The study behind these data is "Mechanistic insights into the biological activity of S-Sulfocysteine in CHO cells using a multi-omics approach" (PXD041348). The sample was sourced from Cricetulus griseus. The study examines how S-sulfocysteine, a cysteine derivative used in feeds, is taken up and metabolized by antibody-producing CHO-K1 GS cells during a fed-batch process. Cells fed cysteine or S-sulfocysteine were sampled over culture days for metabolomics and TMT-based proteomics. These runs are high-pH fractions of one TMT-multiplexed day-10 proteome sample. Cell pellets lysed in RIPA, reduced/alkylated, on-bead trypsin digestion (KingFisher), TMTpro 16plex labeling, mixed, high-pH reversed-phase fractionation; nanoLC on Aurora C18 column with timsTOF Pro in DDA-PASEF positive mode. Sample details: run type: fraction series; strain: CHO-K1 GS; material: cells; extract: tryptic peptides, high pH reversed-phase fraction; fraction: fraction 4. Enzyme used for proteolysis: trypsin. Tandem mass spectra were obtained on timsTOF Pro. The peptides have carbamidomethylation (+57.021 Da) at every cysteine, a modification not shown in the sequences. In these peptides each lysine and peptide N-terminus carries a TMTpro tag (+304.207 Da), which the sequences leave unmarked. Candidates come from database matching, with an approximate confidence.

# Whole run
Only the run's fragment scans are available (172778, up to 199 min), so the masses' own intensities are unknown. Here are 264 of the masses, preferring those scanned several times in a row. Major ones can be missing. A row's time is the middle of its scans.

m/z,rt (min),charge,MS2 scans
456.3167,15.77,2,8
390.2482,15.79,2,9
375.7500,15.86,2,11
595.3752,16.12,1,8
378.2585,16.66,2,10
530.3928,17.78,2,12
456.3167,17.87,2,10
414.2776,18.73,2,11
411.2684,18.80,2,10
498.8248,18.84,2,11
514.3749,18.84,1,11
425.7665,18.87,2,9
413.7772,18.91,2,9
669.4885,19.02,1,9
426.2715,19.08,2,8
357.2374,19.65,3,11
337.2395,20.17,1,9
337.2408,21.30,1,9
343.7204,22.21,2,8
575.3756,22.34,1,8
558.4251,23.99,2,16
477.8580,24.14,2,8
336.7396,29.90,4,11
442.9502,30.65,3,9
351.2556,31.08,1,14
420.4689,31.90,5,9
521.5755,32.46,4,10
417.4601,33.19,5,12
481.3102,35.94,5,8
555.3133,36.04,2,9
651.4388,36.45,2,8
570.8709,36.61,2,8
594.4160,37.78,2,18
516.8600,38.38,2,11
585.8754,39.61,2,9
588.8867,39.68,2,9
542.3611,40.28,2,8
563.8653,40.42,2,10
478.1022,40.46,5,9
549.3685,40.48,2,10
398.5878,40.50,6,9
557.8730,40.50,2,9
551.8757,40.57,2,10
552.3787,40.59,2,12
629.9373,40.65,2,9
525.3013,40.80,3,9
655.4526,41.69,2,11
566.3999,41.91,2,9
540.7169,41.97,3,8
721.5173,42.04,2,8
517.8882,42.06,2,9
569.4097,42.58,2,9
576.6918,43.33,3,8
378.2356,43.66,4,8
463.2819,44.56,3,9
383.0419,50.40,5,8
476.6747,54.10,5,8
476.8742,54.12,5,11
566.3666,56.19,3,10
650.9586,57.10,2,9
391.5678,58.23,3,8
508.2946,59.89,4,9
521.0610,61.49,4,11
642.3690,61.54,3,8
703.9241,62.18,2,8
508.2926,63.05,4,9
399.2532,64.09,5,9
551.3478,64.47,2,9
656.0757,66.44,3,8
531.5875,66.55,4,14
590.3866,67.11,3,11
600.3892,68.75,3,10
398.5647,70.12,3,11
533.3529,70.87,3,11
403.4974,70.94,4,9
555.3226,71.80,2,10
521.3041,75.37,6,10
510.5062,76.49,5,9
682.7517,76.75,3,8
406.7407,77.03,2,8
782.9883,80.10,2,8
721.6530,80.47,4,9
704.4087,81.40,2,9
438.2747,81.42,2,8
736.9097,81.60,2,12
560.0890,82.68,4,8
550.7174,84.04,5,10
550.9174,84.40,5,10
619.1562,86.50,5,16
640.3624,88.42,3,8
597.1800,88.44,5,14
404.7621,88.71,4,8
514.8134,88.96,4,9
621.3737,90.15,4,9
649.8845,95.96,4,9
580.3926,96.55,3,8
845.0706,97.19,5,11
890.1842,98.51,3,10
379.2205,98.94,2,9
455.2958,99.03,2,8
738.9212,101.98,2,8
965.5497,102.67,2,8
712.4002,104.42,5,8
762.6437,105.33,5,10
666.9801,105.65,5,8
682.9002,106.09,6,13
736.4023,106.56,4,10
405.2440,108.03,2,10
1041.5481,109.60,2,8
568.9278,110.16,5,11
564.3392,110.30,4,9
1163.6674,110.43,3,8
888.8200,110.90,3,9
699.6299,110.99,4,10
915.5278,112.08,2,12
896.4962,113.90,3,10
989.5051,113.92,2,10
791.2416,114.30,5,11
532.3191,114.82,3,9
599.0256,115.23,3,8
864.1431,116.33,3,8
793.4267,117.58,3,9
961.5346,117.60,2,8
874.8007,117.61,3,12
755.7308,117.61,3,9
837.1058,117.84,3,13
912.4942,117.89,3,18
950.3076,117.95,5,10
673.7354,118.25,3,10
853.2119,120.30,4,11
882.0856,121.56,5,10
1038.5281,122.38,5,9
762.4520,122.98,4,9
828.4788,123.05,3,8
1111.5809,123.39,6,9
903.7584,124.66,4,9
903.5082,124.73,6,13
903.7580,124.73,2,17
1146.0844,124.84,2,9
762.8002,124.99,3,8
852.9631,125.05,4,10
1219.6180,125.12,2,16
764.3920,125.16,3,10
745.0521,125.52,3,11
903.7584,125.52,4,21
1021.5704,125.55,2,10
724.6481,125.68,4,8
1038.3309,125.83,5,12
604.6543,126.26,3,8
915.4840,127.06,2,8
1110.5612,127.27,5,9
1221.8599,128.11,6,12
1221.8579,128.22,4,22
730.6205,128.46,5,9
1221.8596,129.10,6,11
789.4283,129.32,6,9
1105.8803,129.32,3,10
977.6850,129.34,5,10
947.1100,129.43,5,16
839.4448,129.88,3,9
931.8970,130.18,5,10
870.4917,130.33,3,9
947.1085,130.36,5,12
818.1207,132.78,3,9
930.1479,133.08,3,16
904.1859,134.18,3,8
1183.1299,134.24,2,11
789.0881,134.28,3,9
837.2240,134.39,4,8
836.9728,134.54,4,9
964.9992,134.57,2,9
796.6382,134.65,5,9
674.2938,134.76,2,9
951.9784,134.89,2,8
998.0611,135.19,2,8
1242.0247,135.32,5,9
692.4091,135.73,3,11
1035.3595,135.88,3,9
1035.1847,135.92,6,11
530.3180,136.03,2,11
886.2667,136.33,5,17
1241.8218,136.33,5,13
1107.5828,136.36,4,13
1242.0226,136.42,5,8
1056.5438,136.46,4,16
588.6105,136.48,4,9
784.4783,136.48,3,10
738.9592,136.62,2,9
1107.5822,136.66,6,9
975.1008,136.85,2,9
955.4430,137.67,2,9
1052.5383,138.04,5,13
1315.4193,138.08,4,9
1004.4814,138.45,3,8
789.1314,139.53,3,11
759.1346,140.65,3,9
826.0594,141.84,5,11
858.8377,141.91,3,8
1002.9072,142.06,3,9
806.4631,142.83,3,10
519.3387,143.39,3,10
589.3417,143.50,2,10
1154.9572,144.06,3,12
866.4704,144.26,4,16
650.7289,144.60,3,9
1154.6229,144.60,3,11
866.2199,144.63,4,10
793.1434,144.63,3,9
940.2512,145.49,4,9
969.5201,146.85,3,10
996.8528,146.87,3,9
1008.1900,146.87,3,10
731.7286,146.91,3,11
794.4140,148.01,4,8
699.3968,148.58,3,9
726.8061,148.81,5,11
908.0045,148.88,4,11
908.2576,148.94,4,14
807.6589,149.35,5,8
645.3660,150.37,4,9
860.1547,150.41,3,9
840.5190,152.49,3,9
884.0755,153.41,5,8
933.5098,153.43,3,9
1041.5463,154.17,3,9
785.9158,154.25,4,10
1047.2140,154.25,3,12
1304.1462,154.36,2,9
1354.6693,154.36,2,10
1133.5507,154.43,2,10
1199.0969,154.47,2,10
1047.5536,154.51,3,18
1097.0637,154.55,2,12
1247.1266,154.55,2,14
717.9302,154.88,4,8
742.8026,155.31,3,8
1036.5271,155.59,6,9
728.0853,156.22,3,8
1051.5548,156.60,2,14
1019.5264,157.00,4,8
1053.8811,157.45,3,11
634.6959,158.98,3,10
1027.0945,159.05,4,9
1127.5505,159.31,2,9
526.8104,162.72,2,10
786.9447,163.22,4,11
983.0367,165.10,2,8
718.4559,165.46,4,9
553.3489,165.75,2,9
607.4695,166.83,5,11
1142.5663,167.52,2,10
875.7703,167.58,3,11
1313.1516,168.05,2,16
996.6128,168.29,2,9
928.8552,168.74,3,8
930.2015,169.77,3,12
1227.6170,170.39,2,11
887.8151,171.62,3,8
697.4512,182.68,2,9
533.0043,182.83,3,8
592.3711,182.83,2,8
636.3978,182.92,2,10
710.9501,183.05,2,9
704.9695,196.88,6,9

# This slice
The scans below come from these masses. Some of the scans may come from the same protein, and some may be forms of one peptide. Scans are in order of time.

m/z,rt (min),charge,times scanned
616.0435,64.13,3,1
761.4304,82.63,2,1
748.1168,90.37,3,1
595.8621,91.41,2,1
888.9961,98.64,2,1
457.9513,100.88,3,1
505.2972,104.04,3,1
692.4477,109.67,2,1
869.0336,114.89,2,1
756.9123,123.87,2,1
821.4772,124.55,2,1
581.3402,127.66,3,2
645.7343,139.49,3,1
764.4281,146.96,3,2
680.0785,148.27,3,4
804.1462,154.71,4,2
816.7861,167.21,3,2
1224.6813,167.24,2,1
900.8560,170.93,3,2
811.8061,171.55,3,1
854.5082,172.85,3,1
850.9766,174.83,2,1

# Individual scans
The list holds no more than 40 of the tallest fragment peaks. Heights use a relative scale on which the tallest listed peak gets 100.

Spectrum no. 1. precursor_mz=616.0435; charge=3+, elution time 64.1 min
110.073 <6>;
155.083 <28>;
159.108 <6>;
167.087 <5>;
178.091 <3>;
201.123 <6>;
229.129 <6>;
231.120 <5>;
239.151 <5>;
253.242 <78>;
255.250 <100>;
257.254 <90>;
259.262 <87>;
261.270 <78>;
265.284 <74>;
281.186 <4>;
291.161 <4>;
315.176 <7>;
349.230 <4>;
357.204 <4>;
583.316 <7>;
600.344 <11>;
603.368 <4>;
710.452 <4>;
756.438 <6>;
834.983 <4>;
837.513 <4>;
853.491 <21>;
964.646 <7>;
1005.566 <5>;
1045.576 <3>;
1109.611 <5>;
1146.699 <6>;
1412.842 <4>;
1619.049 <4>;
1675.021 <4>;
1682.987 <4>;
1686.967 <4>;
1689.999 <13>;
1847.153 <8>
Fragment annotation: 229.129 (y2-NH3); 583.316 (y6-NH3); 600.344 (y6); 756.438 (y8); 853.491 (y9); 1109.611 (y11)
Top hit: KQQPGVPGSLAR
Assignment confidence: 0.90
Other contenders: none
Protein: Niban apoptosis regulator 1 (Niban1, G3H9S0)

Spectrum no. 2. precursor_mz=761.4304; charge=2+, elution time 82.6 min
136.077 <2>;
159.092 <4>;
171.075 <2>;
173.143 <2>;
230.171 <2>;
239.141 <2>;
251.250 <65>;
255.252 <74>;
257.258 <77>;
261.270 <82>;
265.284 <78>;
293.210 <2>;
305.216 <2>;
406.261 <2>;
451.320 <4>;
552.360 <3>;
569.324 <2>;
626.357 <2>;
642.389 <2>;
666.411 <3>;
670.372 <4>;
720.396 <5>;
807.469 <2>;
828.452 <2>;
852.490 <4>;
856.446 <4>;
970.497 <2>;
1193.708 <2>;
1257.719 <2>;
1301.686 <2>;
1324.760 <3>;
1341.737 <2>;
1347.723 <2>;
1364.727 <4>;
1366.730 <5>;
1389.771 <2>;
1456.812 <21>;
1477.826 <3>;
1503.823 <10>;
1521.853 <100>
Fragment annotation: 136.077 (imm. Y); 159.092 (imm. W); 305.216 (whole tag); 406.261 (b1); 451.320 (y1); 552.360 (y2); 569.324 (b2); 666.411 (y3); 670.372 (b3); 828.452 (a4); 852.490 (y4); 856.446 (b4); 970.497 (b5); 1521.853 (p)
Top hit: TYTWNTK
Assignment confidence: 0.90
Other contenders: none
Protein: Pre-mRNA-processing factor 40 homolog A (I79_021853, G3IDS0)

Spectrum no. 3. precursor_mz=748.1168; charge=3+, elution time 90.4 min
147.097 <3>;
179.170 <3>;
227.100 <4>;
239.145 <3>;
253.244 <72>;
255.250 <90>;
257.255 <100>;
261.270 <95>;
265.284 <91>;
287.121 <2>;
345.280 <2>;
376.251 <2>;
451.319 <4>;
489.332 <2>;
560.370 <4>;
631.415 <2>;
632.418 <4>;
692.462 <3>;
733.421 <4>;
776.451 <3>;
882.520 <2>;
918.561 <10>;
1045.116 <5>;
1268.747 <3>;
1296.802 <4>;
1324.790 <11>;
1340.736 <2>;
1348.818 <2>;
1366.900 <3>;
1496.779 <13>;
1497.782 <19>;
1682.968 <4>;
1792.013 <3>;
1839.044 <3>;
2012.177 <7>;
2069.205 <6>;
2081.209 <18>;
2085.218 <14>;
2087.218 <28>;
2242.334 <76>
Fragment annotation: 376.251 (b1); 451.319 (y1); 489.332 (b2); 560.370 (b3); 631.415 (b4); 692.462 (y3); 918.561 (y5); 1324.790 (b7); 1682.968 (y9); 1792.013 (b11); 2242.334 (p)
Top hit: ALAATCKPELQK
Assignment confidence: 0.90
Other contenders: none
Protein: Niban apoptosis regulator 1 (Niban1, G3H9S0)

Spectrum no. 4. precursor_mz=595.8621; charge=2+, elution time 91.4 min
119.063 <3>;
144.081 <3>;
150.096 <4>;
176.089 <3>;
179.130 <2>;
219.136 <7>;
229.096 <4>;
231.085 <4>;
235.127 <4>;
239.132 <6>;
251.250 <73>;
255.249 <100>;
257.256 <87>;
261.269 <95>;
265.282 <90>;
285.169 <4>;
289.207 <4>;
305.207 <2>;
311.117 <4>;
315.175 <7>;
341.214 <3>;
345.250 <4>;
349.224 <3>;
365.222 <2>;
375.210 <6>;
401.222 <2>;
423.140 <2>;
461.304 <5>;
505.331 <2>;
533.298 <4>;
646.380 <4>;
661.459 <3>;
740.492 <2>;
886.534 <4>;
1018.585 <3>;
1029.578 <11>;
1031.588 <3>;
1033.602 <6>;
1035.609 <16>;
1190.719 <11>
Fragment annotation: 533.298 (b2); 646.380 (b3); 1190.719 (p)
Top hit: NNLLGSLR
Assignment confidence: 0.85
Other contenders: none
Protein: Phospholipase DDHD2 isoform X4 (Ddhd2, A0A9J7JBA5)

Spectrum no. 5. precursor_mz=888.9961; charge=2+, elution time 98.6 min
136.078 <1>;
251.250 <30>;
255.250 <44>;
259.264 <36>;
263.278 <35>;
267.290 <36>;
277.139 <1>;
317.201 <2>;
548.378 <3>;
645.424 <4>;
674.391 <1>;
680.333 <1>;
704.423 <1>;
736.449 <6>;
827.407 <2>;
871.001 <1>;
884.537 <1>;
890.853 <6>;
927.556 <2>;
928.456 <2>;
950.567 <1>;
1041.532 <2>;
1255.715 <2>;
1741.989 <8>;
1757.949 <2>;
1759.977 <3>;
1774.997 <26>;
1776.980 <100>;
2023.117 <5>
Fragment annotation: 680.333 (b3); 736.449 (y4); 827.407 (b4); 928.456 (b5); 950.567 (y6); 1041.532 (b6); 1776.980 (p)
Top hit: TCNFTLPSTK
Assignment confidence: 0.90
Other contenders: none
Protein: WD repeat-containing protein 75 (H671_2g7111, A0A061ID83)

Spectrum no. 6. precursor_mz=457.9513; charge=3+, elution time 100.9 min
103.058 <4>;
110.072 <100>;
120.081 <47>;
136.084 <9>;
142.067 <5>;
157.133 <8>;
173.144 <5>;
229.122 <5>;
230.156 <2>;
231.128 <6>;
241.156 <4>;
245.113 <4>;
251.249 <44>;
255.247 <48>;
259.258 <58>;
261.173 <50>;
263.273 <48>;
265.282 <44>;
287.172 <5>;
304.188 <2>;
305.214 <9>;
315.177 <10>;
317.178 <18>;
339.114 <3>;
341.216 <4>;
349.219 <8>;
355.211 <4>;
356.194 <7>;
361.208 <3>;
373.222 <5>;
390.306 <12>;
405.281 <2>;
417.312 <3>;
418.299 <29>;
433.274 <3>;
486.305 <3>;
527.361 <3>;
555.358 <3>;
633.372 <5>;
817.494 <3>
Fragment annotation: 110.072 (imm. H); 120.081 (imm. F); 305.214 (whole tag); 355.211 (y3-H2O); 356.194 (y3-NH3); 373.222 (y3); 390.306 (a1); 418.299 (b1); 486.305 (y4); 527.361 (a2); 555.358 (b2); 633.372 (y5); 817.494 (y7)
Top hit: LHALFIPTR
Assignment confidence: 0.99
Other contenders: none
Protein: WD repeat-containing protein 75 (H671_2g7111, A0A061ID83)

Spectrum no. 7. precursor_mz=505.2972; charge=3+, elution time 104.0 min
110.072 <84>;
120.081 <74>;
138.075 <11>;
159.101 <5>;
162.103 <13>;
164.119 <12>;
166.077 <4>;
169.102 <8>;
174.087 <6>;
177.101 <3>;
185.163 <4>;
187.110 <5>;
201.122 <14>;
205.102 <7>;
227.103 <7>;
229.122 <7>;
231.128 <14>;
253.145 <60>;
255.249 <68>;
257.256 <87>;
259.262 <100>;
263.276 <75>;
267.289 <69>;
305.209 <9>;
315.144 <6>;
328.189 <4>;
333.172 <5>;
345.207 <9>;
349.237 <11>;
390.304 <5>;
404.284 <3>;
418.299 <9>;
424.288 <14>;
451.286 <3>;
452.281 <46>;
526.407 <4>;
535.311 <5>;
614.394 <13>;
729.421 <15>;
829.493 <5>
Fragment annotation: 110.072 (imm. H); 120.081 (imm. F); 328.189 (internal VDL); 424.288 (a1); 452.281 (b1); 614.394 (y5); 729.421 (y6)
Top hit: FPHVDLVVQR
Assignment confidence: 0.90
Other contenders: none
Protein: Niban apoptosis regulator 1 (Niban1, G3H9S0)

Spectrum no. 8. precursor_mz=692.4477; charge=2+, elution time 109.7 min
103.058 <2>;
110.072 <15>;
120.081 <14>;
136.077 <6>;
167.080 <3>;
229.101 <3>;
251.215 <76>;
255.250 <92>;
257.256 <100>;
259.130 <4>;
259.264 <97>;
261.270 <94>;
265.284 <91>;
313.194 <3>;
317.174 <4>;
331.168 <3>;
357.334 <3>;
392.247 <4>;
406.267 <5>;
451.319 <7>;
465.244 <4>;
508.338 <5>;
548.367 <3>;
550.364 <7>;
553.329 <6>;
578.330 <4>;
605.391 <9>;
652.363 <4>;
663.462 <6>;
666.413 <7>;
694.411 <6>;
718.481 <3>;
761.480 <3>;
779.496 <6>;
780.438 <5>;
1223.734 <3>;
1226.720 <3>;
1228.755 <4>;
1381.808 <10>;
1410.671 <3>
Fragment annotation: 120.081 (imm. F); 451.319 (y1); 548.367 (y2); 553.329 (b2); 605.391 (y3); 666.413 (b3); 718.481 (y4); 761.480 (b4-H2O); 779.496 (b4)
Top hit: TFIIGPK
Assignment confidence: 0.90
Other contenders: none
Protein: WD repeat-containing protein 75 (H671_2g7111, A0A061ID83)

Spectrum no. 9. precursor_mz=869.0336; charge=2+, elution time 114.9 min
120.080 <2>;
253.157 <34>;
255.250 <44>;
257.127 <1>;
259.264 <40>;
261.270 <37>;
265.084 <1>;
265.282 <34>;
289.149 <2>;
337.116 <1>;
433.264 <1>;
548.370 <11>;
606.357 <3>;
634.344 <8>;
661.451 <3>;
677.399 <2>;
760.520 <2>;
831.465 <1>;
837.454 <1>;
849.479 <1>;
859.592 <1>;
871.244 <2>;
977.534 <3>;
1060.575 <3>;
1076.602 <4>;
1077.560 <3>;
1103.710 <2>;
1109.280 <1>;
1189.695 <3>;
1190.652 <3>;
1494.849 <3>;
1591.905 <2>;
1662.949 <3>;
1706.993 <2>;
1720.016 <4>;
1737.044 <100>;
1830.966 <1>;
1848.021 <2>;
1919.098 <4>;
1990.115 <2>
Fragment annotation: 120.080 (imm. F); 548.370 (y2); 606.357 (a3); 634.344 (b3); 661.451 (y3); 760.520 (y4); 859.592 (y5); 977.534 (b6); 1076.602 (b7); 1103.710 (y7); 1189.695 (b8); 1737.044 (p)
Top hit: NSQPFVVLPK
Assignment confidence: 0.90
Other contenders: none
Protein: Niban apoptosis regulator 1 (Niban1, G3H9S0)

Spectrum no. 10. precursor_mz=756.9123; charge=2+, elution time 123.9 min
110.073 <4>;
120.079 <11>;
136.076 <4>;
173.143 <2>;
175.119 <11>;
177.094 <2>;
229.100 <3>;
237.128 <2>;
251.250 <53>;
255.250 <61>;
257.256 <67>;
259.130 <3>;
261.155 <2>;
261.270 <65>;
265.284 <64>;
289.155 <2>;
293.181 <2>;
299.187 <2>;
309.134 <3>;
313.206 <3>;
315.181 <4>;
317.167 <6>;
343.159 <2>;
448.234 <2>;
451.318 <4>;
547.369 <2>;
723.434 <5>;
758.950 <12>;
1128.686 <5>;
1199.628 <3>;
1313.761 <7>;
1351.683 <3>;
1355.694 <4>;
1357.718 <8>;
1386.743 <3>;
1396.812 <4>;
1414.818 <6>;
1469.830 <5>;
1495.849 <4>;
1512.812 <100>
Fragment annotation: 120.079 (imm. F); 175.119 (y1); 448.234 (y3); 723.434 (b4); 1512.812 (p)
Top hit: FSALLNDCIR
Assignment confidence: 0.90
Other contenders: none
Protein: Niban apoptosis regulator 1 (Niban1, G3H9S0)

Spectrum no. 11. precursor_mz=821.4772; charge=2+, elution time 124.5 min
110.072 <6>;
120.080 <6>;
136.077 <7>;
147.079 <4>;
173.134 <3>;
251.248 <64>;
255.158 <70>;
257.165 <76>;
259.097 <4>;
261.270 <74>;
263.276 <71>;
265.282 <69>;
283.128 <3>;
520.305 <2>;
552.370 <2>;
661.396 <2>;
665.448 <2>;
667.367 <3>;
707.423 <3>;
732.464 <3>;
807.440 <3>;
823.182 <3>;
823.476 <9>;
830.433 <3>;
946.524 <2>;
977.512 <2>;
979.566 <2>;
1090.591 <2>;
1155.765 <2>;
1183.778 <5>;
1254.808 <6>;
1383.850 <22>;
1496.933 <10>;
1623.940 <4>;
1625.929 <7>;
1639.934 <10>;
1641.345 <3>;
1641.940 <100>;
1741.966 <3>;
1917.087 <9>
Fragment annotation: 120.080 (imm. F); 136.077 (imm. Y); 520.305 (b2); 552.370 (y2); 665.448 (y3); 667.367 (b3); 830.433 (b4); 977.512 (b5); 1090.591 (b6); 1641.940 (p)
Top hit: SQFYFLTK
Assignment confidence: 0.90
Other contenders: none
Protein: WD repeat-containing protein 75 (H671_2g7111, A0A061ID83)

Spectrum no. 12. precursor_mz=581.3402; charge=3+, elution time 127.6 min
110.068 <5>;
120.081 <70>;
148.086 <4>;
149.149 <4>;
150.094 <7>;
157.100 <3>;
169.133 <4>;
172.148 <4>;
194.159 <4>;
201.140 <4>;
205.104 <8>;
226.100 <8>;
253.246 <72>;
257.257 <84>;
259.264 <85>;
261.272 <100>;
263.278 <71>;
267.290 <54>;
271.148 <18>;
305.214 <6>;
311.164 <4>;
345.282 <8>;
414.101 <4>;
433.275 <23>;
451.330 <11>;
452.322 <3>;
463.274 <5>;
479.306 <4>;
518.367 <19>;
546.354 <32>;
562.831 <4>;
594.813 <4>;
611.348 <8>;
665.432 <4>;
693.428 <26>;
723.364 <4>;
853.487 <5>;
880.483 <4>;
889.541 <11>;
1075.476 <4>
Fragment annotation: 120.081 (imm. F); 305.214 (whole tag); 433.275 (b1); 518.367 (a2); 546.354 (b2); 611.348 (y2); 665.432 (a3); 693.428 (b3); 723.364 (y3-NH3); 853.487 (y4); 889.541 (b5)
Top hit: QIFPVLECK
Assignment confidence: 0.95
Other contenders: none
Protein: ATP-dependent RNA helicase SUPV3L1, mitochondrial (Supv3l1, G3H6T7)

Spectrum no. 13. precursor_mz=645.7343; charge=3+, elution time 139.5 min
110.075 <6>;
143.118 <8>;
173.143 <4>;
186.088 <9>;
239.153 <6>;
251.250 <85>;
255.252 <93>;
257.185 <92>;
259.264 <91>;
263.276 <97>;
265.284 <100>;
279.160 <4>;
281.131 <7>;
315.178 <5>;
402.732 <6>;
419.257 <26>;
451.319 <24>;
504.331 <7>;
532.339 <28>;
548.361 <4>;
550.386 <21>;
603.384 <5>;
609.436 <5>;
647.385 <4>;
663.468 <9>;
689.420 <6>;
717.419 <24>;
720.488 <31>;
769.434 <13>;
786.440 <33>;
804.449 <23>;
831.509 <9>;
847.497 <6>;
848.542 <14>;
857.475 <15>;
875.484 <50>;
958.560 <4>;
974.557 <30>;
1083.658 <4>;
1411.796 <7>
Fragment annotation: 419.257 (b1); 451.319 (y1); 532.339 (b2); 550.386 (y2); 663.468 (y3); 689.420 (a4); 717.419 (b4); 720.488 (y4); 786.440 (b5-H2O); 804.449 (b5); 847.497 (a6); 848.542 (y5); 857.475 (b6-H2O); 875.484 (b6); 974.557 (b7)
Top hit: NLNASAVIQGLVK
Assignment confidence: 0.99
Other contenders: none
Protein: WD repeat-containing protein 75 (H671_2g7111, A0A061ID83)

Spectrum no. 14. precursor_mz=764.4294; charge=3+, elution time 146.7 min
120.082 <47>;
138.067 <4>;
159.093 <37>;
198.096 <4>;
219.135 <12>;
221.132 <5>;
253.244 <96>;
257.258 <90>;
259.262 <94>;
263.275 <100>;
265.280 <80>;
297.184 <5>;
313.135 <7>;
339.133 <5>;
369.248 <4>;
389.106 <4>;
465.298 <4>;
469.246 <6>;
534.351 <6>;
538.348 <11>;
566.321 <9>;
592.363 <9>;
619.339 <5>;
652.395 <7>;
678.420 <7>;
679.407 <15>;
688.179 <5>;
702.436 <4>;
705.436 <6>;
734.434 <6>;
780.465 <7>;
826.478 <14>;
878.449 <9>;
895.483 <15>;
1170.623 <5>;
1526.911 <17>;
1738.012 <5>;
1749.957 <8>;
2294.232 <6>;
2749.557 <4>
Fragment annotation: 120.082 (imm. F); 538.348 (y2); 566.321 (b2); 652.395 (y3); 679.407 (b3); 780.465 (y4); 826.478 (b4); 878.449 (y5-NH3); 895.483 (y5); 1170.623 (b7)
Top hit: FNLFSQELIDQNSK
Assignment confidence: 0.90
Other contenders: none
Protein: Cyclic GMP-AMP synthase (LOC100754516, A0A9J7K6N5)

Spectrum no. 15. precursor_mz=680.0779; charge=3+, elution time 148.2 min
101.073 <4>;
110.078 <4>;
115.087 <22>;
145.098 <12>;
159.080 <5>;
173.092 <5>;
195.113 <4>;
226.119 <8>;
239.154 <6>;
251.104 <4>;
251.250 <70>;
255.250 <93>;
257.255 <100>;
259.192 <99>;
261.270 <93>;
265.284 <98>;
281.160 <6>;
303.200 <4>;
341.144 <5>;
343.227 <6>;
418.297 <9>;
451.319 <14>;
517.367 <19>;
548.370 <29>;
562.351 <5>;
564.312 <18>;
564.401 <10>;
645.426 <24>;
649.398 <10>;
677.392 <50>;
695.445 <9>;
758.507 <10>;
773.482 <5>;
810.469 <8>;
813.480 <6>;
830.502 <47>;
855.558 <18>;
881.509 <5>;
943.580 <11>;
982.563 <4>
Fragment annotation: 418.297 (b1); 451.319 (y1); 517.367 (b2); 564.401 (y2); 645.426 (b3); 695.445 (y3); 773.482 (b4); 810.469 (y4); 813.480 (b5-NH3); 830.502 (b5); 881.509 (y5); 943.580 (b6); 982.563 (y6)
Top hit: LVQQGLLTADMLK
Assignment confidence: 0.99
Other contenders: none
Protein: ATP-dependent RNA helicase SUPV3L1, mitochondrial (Supv3l1, G3H6T7)

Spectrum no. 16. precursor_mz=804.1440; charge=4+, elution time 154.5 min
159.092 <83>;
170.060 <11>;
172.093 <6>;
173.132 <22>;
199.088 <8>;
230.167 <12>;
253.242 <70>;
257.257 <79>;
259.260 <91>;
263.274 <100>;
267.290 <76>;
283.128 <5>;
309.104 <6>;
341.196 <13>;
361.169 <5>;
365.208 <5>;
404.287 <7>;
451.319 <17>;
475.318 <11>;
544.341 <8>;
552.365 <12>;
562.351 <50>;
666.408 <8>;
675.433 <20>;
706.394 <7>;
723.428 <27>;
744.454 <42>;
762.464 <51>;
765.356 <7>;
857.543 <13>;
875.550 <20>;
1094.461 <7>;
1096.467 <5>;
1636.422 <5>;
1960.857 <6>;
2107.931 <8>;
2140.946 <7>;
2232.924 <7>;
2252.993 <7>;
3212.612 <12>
Fragment annotation: none made
Top hit: unknown

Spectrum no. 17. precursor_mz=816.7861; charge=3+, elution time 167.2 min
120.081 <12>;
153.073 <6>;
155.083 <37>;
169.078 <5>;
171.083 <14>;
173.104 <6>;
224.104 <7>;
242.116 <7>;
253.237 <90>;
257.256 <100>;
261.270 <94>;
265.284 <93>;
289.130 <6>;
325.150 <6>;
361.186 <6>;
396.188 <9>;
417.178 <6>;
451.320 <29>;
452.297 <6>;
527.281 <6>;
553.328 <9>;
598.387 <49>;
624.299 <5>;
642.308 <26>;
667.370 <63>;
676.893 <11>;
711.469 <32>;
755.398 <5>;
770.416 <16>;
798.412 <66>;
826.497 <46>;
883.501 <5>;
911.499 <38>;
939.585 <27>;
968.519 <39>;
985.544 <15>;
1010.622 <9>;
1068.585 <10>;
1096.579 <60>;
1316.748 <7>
Fragment annotation: 120.081 (imm. F); 155.083 (internal PG); 451.320 (y1); 527.281 (internal PGSTAL); 553.328 (b2); 598.387 (y2); 667.370 (b3); 676.893 (y10++); 711.469 (y3); 770.416 (a4); 798.412 (b4); 826.497 (y4); 883.501 (a5); 911.499 (b5); 939.585 (y5); 968.519 (b6); 1010.622 (y6); 1068.585 (a7); 1096.579 (b7)
Top hit: FTNMLGQPGSTALDLFK
Assignment confidence: 0.99
Other contenders: none
Protein: Pre-mRNA-processing factor 40 homolog A (I79_021853, G3IDS0)

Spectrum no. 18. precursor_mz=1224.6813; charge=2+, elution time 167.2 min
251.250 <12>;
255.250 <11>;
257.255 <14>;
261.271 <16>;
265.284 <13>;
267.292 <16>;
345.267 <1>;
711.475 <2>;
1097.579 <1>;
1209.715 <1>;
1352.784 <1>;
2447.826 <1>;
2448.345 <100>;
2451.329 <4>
Fragment annotation: 711.475 (y3); 1352.784 (y10); 2448.345 (p)
Top hit: FTNMLGQPGSTALDLFK
Assignment confidence: 0.60
Other contenders: none
Protein: Pre-mRNA-processing factor 40 homolog A (I79_021853, G3IDS0), if the peptide is right

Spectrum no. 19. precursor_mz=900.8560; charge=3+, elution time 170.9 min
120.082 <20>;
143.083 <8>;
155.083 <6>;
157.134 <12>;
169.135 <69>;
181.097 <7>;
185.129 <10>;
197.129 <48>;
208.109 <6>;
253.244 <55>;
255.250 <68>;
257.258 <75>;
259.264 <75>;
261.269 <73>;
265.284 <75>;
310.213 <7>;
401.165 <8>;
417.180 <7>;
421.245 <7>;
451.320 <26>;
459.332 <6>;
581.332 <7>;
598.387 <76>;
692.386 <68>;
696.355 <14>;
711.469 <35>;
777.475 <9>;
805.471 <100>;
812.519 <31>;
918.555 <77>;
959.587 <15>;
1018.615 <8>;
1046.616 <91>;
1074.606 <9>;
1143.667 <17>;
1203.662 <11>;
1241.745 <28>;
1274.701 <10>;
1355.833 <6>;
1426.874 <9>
Fragment annotation: 120.082 (imm. F); 143.083 (internal AA); 157.134 (internal AI-CO); 169.135 (internal PV-CO); 185.129 (internal AI); 197.129 (internal PV); 310.213 (internal PVL); 451.320 (y1); 581.332 (internal PVLAAE); 598.387 (y2); 692.386 (b4); 711.469 (y3); 777.475 (a5); 805.471 (b5); 812.519 (y4); 918.555 (b6); 959.587 (y5); 1018.615 (a7); 1046.616 (b7); 1074.606 (y6); 1143.667 (b8); 1203.662 (y7); 1274.701 (y8); 1355.833 (b10); 1426.874 (b11)
Top hit: TSQAILQPVLAAEDFTIFK
Assignment confidence: 0.99
Other contenders: none
Protein: Cilia- and flagella-associated protein 36 (H671_1g2804, A0A061IJF6)

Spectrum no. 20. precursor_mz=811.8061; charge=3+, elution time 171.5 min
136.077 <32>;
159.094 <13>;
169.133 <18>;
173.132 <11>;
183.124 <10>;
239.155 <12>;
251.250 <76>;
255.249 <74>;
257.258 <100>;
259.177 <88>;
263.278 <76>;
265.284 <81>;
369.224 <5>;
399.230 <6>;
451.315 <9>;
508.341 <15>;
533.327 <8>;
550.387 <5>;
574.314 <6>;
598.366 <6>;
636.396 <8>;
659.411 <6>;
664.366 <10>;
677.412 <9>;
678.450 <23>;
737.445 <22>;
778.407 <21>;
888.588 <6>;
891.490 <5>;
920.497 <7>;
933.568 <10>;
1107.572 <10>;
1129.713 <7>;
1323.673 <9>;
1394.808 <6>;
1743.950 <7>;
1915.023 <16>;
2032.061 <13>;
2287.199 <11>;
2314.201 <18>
Fragment annotation: 136.077 (imm. Y); 451.315 (y1); 659.411 (y3-H2O); 677.412 (y3); 678.450 (b3); 888.588 (b5); 920.497 (y5)
Top hit: LFLPLYVYSLENPEK
Assignment confidence: 0.90
Other contenders: none
Protein: Protein CLEC16A isoform X1 (Clec16a, A0A9J7GAQ0)
Probable second peptide in the scan: IDMNLTDLLGELQRDPWPVTQGK, charge 4, m/z 812.70; its peaks: 508.341 (y2); 533.327 (b2); 636.396 (y3); 664.366 (b3); 737.445 (y4); 778.407 (b4); 891.490 (b5); 933.568 (y6); 1915.023 (y14); 2032.061 (b15)

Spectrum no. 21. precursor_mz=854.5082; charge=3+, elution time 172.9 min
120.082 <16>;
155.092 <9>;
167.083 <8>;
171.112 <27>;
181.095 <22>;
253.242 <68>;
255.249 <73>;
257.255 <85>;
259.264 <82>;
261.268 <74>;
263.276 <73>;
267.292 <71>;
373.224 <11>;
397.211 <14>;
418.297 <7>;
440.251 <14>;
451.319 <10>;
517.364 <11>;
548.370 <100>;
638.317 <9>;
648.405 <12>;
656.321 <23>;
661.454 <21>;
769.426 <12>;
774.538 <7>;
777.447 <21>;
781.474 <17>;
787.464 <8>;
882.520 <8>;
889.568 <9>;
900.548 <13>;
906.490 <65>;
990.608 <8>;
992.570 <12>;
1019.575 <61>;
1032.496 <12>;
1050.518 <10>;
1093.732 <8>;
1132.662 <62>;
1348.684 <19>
Fragment annotation: 418.297 (b1); 440.251 (internal PTLQ); 451.319 (y1); 517.364 (b2); 548.370 (y2); 648.405 (b3); 656.321 (internal PTLQTD); 661.454 (y3); 774.538 (y4); 777.447 (b4); 889.568 (y5); 906.490 (b5); 990.608 (y6); 1019.575 (b6); 1132.662 (b7)
Top hit: LVMEELLPTLQTDLLPK
Assignment confidence: 0.99
Other contenders: none
Protein: Niban apoptosis regulator 1 (Niban1, G3H9S0)

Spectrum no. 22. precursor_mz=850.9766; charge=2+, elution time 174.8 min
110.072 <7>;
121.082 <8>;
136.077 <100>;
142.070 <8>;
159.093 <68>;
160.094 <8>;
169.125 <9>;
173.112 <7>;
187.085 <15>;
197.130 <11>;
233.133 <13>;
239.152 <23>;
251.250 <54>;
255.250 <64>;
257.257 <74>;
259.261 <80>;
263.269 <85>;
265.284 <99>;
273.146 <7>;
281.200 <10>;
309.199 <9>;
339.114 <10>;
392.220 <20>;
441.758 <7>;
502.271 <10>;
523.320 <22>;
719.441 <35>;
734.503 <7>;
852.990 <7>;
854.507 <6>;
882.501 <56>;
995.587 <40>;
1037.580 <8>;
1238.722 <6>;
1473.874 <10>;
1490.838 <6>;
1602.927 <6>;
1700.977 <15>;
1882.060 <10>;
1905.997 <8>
Fragment annotation: 136.077 (imm. Y); 159.093 (imm. W); 392.220 (y3); 523.320 (b2); 719.441 (b4); 854.507 (a5); 882.501 (b5); 995.587 (b6)
Top hit: AFPVYLWQPYL
Assignment confidence: 0.99
Other contenders: none
Protein: Niban apoptosis regulator 1 (Niban1, G3H9S0)

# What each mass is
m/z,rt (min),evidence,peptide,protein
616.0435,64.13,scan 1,KQQPGVPGSLAR,Niban1
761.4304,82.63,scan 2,TYTWNTK,Pre-mRNA-processing factor 40 homolog A (G3IDS0)
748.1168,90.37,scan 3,ALAATCKPELQK,Niban1
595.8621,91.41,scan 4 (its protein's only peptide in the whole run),NNLLGSLR,Ddhd2 (rests on one peptide)
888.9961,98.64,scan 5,TCNFTLPSTK,WD repeat-containing protein 75 (A0A061ID83)
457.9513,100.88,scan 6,LHALFIPTR,WD repeat-containing protein 75 (A0A061ID83)
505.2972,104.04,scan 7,FPHVDLVVQR,Niban1
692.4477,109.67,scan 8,TFIIGPK,WD repeat-containing protein 75 (A0A061ID83)
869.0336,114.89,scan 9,NSQPFVVLPK,Niban1
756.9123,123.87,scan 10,FSALLNDCIR,Niban1
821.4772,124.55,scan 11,SQFYFLTK,WD repeat-containing protein 75 (A0A061ID83)
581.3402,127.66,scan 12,QIFPVLECK,Supv3l1
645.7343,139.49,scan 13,NLNASAVIQGLVK,WD repeat-containing protein 75 (A0A061ID83)
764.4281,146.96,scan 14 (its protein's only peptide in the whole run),FNLFSQELIDQNSK,Cyclic GMP-AMP synthase (A0A9J7K6N5) (rests on one peptide)
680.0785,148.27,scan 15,LVQQGLLTADMLK,Supv3l1
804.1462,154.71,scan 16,unknown,-
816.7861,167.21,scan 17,FTNMLGQPGSTALDLFK,Pre-mRNA-processing factor 40 homolog A (G3IDS0)
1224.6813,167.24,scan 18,FTNMLGQPGSTALDLFK (uncertain),"Pre-mRNA-processing factor 40 homolog A (G3IDS0), if the peptide is right"
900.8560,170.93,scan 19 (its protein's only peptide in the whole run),TSQAILQPVLAAEDFTIFK,Cilia- and flagella-associated protein 36 (A0A061IJF6) (rests on one peptide)
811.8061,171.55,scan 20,LFLPLYVYSLENPEK,Clec16a
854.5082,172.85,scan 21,LVMEELLPTLQTDLLPK,Niban1
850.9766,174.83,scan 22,AFPVYLWQPYL,Niban1

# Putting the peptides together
- Scans 1, 3, 7, 9, 10, 21 and 22: 7 peptides of Niban apoptosis regulator 1 (Niban1, G3H9S0). These scans cover residues 150-170, 186-195, 243-259, 428-437, 510-521 and 620-631 of its 930 residues.
- Scans 2 and 17: 2 peptides of Pre-mRNA-processing factor 40 homolog A (I79_021853, G3IDS0). These scans cover residues 270-276 and 529-545 of its 714 residues. Scan 18 may belong here too.
- Scans 5, 6, 8, 11 and 13: 5 peptides of WD repeat-containing protein 75 (H671_2g7111, A0A061ID83). These scans cover residues 94-109, 187-196, 319-331 and 659-666 of its 835 residues.
- Scans 12 and 15: 2 peptides of ATP-dependent RNA helicase SUPV3L1, mitochondrial (Supv3l1, G3H6T7). These scans cover residues 168-176 and 737-749 of its 779 residues.